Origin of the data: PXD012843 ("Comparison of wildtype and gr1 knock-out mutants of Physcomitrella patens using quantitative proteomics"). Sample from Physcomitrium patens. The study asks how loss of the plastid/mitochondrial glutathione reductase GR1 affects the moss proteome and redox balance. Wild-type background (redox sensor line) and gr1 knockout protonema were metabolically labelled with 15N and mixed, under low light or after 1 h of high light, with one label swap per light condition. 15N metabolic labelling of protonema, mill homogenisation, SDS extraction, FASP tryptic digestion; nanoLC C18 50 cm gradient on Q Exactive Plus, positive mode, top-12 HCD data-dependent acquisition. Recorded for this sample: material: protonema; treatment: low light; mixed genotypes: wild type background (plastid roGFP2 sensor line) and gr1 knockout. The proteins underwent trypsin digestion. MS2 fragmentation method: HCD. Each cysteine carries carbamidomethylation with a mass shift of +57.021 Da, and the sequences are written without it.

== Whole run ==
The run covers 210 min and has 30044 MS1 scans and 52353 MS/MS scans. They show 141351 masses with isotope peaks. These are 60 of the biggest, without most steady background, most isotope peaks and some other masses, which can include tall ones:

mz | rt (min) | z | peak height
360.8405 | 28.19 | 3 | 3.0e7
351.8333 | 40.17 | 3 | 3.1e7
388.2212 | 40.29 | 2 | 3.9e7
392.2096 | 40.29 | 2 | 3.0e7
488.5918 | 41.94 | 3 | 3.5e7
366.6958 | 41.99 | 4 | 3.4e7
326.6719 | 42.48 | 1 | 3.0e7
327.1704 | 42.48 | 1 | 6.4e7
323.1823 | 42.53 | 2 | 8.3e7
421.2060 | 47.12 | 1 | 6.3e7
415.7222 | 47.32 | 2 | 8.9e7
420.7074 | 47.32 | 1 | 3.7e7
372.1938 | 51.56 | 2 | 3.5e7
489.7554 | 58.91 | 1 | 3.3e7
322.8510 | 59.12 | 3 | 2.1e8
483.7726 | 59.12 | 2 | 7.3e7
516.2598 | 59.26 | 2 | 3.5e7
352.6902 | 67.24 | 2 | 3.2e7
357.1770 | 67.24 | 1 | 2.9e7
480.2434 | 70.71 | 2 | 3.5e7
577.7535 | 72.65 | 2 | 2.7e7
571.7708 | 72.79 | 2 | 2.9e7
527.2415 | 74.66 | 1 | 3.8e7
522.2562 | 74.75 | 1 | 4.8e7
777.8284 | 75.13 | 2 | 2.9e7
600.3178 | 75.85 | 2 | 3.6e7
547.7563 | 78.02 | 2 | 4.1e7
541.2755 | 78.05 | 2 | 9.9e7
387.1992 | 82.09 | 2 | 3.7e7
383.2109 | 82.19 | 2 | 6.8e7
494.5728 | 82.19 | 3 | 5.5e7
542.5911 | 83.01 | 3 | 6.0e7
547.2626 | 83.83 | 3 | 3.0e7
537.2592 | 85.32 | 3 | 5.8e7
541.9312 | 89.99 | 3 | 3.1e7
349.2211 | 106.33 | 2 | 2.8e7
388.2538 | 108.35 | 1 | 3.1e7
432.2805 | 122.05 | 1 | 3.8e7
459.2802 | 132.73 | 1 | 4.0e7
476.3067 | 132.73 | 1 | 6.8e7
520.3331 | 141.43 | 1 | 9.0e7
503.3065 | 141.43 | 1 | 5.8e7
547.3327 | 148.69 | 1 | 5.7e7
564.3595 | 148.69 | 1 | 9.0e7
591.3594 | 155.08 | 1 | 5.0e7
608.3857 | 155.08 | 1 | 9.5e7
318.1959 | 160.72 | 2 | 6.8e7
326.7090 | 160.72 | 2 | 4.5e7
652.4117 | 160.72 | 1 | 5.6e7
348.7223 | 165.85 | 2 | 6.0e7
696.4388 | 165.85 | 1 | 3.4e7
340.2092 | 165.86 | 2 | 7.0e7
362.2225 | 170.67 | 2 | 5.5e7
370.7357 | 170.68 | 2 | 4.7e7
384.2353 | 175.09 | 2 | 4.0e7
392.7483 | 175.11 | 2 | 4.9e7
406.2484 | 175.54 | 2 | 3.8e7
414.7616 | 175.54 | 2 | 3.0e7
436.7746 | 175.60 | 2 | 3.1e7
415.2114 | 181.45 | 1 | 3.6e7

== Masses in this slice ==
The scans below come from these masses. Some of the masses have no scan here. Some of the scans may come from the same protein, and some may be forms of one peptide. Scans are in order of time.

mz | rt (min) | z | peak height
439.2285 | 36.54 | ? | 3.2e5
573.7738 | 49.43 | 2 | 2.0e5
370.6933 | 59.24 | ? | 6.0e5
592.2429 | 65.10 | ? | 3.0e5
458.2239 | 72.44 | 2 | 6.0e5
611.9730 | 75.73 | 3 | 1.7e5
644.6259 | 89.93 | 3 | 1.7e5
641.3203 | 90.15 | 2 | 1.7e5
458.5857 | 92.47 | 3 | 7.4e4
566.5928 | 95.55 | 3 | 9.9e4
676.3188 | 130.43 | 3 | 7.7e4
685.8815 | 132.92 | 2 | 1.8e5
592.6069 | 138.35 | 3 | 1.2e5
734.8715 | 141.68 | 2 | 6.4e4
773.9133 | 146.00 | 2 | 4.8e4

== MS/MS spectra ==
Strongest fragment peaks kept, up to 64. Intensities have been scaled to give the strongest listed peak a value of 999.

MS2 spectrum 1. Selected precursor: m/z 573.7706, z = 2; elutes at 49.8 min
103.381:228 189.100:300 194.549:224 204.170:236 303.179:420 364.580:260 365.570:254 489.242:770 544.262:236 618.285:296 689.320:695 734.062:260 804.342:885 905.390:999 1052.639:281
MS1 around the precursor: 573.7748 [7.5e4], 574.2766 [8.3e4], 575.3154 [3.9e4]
Best candidate: AGLTDAEGEQR
Confidence in the match: 0.99
From: a variant or close relative of Plasma membrane ATPase (LOC112290448, A0A2K1JL92)
Labelled peaks:
y2: 303.179
y4: 489.242
y5: 618.285
y6: 689.320
y7: 804.342
y8: 905.390

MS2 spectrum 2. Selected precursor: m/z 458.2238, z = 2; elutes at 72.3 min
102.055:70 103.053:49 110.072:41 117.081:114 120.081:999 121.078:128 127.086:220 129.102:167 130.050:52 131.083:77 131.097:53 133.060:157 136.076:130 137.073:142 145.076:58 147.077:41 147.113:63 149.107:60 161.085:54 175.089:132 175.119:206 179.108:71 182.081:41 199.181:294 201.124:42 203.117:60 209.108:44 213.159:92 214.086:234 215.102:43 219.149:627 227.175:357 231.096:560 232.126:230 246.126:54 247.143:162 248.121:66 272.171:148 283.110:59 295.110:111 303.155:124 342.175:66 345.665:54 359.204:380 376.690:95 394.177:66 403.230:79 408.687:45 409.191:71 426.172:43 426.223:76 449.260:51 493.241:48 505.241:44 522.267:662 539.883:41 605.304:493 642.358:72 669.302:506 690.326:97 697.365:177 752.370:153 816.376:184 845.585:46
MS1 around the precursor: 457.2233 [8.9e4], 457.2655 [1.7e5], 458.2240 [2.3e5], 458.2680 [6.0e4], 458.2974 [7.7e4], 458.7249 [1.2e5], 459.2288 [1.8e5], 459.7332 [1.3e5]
Best candidate: VFM[+15.9949]YPSR
Confidence in the match: 0.99
From: Ribosomal protein L35Ae (LOC112280209, A0A7I4DFM6)
Labelled peaks:
y1: 175.119
y3: 359.204
y4: 522.267
y5: 669.302
y6: 816.376
y6^2: 408.687
b2: 247.143
b3: 394.177
y3-NH3: 342.175
y4-NH3: 505.241
y5-CH4SO: 605.304
y6-CH4SO: 752.370
y6-CH4SO^2: 376.690
b4-CH4SO: 493.241
a2: 219.149
precursor-CH4SO^2: 426.223
int(FM[+15.9949]): 295.110
immonium F: 120.081
immonium Y: 136.076

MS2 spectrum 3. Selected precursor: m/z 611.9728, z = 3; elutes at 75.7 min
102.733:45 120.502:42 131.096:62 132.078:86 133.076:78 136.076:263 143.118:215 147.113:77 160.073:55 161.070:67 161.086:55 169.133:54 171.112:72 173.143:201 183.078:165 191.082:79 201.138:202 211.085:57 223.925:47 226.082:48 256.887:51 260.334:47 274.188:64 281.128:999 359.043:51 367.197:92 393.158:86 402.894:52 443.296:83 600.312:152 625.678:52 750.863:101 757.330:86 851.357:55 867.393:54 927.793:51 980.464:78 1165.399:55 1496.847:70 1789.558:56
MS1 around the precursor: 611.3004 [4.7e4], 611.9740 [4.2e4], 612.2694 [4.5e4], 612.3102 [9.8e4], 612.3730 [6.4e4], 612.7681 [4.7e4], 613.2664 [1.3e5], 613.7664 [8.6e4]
Best candidate: AVYWDPETGKEDPAKK
Confidence in the match: 0.90
From: Ferredoxin--NADP reductase, chloroplastic (LOC112272760, A0A2K1IXW5)
Labelled peaks:
y1: 147.113
y4: 443.296
y11^2: 600.312
y13^2: 750.863
b2: 171.112
a2: 143.118
immonium Y: 136.076

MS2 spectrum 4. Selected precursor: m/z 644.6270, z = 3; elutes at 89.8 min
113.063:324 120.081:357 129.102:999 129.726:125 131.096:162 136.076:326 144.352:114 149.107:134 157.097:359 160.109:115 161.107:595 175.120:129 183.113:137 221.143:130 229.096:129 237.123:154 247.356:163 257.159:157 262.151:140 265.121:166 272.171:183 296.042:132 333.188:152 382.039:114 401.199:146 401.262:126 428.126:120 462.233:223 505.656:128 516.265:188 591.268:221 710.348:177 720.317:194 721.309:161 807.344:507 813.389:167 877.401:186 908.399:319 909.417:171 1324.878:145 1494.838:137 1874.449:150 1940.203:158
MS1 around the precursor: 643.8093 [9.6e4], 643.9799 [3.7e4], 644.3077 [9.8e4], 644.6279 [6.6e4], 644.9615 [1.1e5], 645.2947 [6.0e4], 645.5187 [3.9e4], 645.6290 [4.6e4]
Best candidate: GVGAYDKDAFTSEEEASR
Confidence in the match: 0.99
From: Protein TIC 21, chloroplastic (LOC112287308, A0A2K1JYC6)
Labelled peaks:
y1: 175.120
y2: 262.151
y3: 333.188
y4: 462.233
y5: 591.268
y6: 720.317
y7: 807.344
y8: 908.399
b2: 157.097
b9: 877.401
a2: 129.102
immonium F: 120.081
immonium Y: 136.076

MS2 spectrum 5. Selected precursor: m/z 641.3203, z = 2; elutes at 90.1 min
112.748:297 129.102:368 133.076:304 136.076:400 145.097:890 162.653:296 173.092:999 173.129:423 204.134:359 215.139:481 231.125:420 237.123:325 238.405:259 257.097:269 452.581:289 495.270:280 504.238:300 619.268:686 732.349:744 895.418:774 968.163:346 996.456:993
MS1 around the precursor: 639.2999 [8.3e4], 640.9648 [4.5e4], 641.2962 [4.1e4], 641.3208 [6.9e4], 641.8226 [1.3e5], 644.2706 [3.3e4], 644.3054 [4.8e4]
Best candidate: TAITYIDNADGK
Confidence in the match: 0.99
From: a variant or close relative of Plasma membrane ATPase (LOC112290448, A0A2K1JL92)
Labelled peaks:
y2: 204.134
y5: 504.238
y6: 619.268
y7: 732.349
y8: 895.418
y9: 996.456
b2: 173.092
y1-H2O: 129.102
a2: 145.097
int(IT): 215.139
immonium Y: 136.076

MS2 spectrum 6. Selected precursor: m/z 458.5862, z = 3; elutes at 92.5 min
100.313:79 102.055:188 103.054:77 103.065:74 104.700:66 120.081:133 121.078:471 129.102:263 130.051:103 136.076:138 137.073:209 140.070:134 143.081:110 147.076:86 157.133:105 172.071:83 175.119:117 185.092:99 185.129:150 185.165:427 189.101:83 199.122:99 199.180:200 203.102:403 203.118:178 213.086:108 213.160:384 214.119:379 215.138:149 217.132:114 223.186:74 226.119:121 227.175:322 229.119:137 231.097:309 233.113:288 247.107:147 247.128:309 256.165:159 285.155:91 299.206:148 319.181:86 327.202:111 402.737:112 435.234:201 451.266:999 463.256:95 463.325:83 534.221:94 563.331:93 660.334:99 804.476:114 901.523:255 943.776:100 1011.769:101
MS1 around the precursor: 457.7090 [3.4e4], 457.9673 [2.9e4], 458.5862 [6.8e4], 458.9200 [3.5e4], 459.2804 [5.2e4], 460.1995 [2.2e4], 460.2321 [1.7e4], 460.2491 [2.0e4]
Best candidate: TEEIPGALKPYR
Confidence in the match: 0.99
From: Large ribosomal subunit protein uL10c (LOC112286105, A9TBU0)
Labelled peaks:
y1: 175.119
y3: 435.234
y4: 563.331
y7: 804.476
y7^2: 402.737
y8: 901.523
y8^2: 451.266
b2: 231.097
b2-H2O: 213.086
a2: 203.102
int(PGA): 226.119
immonium E: 102.055
immonium Y: 136.076

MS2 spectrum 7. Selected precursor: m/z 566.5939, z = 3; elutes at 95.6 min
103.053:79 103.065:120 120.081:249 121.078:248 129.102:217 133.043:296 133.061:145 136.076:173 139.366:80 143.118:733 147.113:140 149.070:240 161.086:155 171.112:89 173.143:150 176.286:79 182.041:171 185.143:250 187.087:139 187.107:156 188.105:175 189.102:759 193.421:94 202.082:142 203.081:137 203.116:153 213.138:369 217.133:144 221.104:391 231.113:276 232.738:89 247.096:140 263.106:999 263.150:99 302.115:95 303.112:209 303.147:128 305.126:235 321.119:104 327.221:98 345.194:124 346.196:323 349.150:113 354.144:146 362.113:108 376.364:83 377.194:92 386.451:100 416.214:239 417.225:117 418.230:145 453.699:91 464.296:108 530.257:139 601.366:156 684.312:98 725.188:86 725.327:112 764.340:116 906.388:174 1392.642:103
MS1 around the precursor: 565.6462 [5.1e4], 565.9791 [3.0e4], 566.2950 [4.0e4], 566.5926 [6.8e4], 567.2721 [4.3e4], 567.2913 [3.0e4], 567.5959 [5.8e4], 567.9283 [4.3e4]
Best candidate: GICSNFLCDSKPGDK
Confidence in the match: 0.90
From: Ferredoxin--NADP reductase, chloroplastic (LOC112272760, A0A2K1IXW5)
Labelled peaks:
y1: 147.113
y4: 416.214
y8: 906.388
y8^2: 453.699
y12^2: 684.312
y13^2: 764.340
b2: 171.112
y1-H2O: 129.102
a2: 143.118
a3: 303.147
immonium F: 120.081
immonium C(cam): 133.043

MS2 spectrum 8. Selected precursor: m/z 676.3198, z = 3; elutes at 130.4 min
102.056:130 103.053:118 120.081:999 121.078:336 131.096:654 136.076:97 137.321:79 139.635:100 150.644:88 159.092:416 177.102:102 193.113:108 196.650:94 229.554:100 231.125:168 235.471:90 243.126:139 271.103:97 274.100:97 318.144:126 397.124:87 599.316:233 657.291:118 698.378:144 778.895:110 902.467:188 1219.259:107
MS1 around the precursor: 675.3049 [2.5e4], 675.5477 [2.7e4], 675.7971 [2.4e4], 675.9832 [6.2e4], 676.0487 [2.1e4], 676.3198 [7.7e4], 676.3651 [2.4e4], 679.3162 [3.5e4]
Best candidate: no confident match

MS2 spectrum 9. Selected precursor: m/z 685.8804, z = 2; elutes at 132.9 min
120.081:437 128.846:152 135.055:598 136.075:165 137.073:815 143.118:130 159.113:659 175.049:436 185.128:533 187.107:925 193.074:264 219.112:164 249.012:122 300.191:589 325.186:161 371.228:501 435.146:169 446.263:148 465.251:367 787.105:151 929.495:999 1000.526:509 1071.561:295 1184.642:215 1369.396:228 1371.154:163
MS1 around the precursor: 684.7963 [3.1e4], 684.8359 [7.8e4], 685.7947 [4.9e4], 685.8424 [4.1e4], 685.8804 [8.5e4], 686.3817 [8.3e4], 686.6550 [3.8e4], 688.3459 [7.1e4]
Best candidate: SVLAAPTDGIGELK
Confidence in the match: 0.90
From: Dienelactone hydrolase domain-containing protein (LOC112273253, A0A2K1IWC1)
Labelled peaks:
y4: 446.263
y9: 929.495
y9^2: 465.251
y10: 1000.526
y11: 1071.561
y12: 1184.642
b2: 187.107
b3: 300.191
b4: 371.228
a2: 159.113
int(LA): 185.128

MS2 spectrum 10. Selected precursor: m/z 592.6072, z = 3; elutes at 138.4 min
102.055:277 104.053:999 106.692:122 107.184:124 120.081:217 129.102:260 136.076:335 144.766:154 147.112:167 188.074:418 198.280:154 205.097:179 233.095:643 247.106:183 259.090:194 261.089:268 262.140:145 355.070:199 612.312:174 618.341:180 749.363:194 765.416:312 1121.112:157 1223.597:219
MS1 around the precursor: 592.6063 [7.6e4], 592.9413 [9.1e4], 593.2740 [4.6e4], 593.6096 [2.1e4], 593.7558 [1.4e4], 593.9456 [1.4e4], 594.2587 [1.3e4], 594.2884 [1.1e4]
Best candidate: MEEYSEELFDKLDK
Confidence in the match: 0.90
From: Ferredoxin--NADP reductase, chloroplastic (LOC112272760, A0A2K1IXW5)
Labelled peaks:
y1: 147.112
y2: 262.140
y5: 618.341
y6: 765.416
y10: 1223.597
y10^2: 612.312
b2: 261.089
y1-H2O: 129.102
y12-H2O^2: 749.363
a2: 233.095
int(EE): 259.090
immonium E: 102.055
immonium M: 104.053
immonium F: 120.081
immonium Y: 136.076

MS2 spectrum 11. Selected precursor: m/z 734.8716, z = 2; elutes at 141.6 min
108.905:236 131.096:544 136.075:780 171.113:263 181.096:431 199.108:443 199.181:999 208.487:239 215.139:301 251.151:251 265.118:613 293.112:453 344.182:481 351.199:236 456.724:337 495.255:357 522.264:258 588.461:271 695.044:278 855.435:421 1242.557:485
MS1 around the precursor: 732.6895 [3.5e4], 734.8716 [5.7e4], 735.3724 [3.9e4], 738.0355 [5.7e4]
Best candidate: IIEEEFNVSGFGK
Confidence in the match: 0.85
From: Nicotinate phosphoribosyltransferase (LOC112277002, A0A2K1IFQ1)
Labelled peaks:
y3: 351.199
y5: 495.255
y8: 855.435
y11: 1242.557
a2: 199.181

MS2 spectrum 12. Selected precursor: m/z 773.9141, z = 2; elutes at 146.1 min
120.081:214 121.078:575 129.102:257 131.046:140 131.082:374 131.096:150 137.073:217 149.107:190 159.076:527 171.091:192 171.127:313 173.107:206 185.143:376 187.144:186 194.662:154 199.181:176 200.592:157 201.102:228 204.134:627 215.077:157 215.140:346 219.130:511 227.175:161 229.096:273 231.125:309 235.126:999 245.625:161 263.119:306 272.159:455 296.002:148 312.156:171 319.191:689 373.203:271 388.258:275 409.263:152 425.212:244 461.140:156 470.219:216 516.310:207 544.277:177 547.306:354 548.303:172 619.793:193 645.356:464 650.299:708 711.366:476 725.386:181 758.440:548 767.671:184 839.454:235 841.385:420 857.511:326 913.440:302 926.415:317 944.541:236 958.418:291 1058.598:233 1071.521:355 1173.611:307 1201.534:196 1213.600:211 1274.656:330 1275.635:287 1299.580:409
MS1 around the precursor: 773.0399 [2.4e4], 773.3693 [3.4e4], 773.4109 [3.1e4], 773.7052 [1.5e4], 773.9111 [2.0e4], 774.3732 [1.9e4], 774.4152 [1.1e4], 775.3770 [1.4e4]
Best candidate: SALTDNSVIEQALGK as its M+1 isotope
Confidence in the match: 0.99
From: Uncharacterized protein (LOC112284582, A9T4E1)
Labelled peaks:
y2: 204.134
y4: 388.258
y5: 516.310
y6: 645.356
y7: 758.440
y8: 857.511
y9: 944.541
y10: 1058.598
y11: 1173.611
y12: 1274.656
b2: 159.076
b3: 272.159
b4: 373.203
y1-H2O: 129.102
b5-H2O: 470.219
a2: 131.082

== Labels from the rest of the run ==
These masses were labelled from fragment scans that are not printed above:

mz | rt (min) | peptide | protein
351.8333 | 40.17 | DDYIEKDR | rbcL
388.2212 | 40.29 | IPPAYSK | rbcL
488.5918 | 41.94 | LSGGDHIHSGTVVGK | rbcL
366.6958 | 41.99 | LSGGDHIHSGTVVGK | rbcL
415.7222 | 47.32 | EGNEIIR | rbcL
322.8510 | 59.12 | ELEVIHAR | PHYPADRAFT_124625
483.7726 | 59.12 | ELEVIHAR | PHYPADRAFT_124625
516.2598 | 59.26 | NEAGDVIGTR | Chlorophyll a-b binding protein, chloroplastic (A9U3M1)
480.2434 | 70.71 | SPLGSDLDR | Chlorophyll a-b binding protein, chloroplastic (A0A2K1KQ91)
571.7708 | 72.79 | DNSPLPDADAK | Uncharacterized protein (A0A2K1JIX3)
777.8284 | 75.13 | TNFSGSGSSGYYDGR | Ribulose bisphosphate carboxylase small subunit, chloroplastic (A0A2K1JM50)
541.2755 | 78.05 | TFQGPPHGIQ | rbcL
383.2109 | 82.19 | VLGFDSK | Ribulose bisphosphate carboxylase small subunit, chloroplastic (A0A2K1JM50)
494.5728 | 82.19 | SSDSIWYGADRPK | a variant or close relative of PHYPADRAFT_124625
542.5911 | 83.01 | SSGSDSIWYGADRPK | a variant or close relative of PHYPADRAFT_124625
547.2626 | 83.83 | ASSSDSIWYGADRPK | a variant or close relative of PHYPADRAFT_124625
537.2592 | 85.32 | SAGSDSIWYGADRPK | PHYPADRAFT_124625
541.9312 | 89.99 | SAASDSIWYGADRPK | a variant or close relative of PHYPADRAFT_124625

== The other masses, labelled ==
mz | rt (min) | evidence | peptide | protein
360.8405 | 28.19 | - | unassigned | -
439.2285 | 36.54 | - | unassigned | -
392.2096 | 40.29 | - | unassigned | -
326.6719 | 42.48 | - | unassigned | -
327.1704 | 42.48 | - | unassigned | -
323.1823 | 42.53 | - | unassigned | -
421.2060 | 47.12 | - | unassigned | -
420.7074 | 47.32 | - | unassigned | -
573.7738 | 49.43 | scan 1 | AGLTDAEGEQR | a variant or close relative of Plasma membrane ATPase (A0A2K1JL92)
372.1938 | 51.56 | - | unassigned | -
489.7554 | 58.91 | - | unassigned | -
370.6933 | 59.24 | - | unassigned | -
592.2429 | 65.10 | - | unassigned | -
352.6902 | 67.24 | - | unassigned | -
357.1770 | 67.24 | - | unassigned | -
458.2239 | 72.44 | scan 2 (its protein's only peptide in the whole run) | VFM[+15.9949]YPSR | Ribosomal protein L35Ae (A0A7I4DFM6) (rests on one peptide)
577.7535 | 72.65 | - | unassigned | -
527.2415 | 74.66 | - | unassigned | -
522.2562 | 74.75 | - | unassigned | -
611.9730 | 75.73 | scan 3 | AVYWDPETGKEDPAKK | Ferredoxin--NADP reductase, chloroplastic (A0A2K1IXW5)
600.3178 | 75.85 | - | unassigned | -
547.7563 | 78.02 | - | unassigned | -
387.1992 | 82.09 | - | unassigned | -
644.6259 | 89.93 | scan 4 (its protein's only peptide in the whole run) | GVGAYDKDAFTSEEEASR | Protein TIC 21, chloroplastic (A0A2K1JYC6) (rests on one peptide)
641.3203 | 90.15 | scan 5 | TAITYIDNADGK | a variant or close relative of Plasma membrane ATPase (A0A2K1JL92)
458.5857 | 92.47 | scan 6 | TEEIPGALKPYR | Large ribosomal subunit protein uL10c (A9TBU0)
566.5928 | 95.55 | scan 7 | GICSNFLCDSKPGDK | Ferredoxin--NADP reductase, chloroplastic (A0A2K1IXW5)
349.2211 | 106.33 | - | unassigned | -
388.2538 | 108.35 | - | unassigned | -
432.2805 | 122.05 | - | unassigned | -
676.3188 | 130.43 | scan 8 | unassigned | -
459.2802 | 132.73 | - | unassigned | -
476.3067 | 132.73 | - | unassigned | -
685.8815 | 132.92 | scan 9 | SVLAAPTDGIGELK | Dienelactone hydrolase domain-containing protein (A0A2K1IWC1)
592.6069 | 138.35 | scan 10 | MEEYSEELFDKLDK | Ferredoxin--NADP reductase, chloroplastic (A0A2K1IXW5)
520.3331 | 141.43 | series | probably a PEG-type polymer or detergent, in a series with steps of C2H4O | -
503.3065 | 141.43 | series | probably a PEG-type polymer or detergent, in a series with steps of C2H4O | -
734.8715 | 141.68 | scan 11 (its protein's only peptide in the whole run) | IIEEEFNVSGFGK | Nicotinate phosphoribosyltransferase (A0A2K1IFQ1) (rests on one peptide)
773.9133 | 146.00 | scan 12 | SALTDNSVIEQALGK as its M+1 isotope | Uncharacterized protein (A9T4E1)
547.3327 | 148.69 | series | probably a PEG-type polymer or detergent, in a series with steps of C2H4O | -
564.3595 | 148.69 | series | probably a PEG-type polymer or detergent, in a series with steps of C2H4O | -
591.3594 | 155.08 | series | probably a PEG-type polymer or detergent, in a series with steps of C2H4O | -
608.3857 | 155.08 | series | probably a PEG-type polymer or detergent, in a series with steps of C2H4O | -
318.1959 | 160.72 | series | probably a PEG-type polymer or detergent, in a series with steps of C2H4O | -
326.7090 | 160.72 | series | probably a PEG-type polymer or detergent, in a series with steps of C2H4O | -
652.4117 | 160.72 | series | probably a PEG-type polymer or detergent, in a series with steps of C2H4O | -
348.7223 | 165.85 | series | probably a PEG-type polymer or detergent, in a series with steps of C2H4O | -
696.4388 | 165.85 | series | probably a PEG-type polymer or detergent, in a series with steps of C2H4O | -
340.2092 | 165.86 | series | probably a PEG-type polymer or detergent, in a series with steps of C2H4O | -
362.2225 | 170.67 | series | probably a PEG-type polymer or detergent, in a series with steps of C2H4O | -
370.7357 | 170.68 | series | probably a PEG-type polymer or detergent, in a series with steps of C2H4O | -
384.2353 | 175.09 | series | probably a PEG-type polymer or detergent, in a series with steps of C2H4O | -
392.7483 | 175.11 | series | probably a PEG-type polymer or detergent, in a series with steps of C2H4O | -
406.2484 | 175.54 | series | probably a PEG-type polymer or detergent, in a series with steps of C2H4O | -
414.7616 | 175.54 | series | probably a PEG-type polymer or detergent, in a series with steps of C2H4O | -
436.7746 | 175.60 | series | probably a PEG-type polymer or detergent, in a series with steps of C2H4O | -
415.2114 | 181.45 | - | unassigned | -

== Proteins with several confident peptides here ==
- Scans 1 and 5: 2 peptides of Plasma membrane ATPase (LOC112290448, A0A2K1JL92) or of its close relatives.
- Scans 3, 7 and 10: 3 peptides of Ferredoxin--NADP reductase, chloroplastic (LOC112272760, A0A2K1IXW5). These scans cover residues 187-217 and 324-337 of its 386 residues.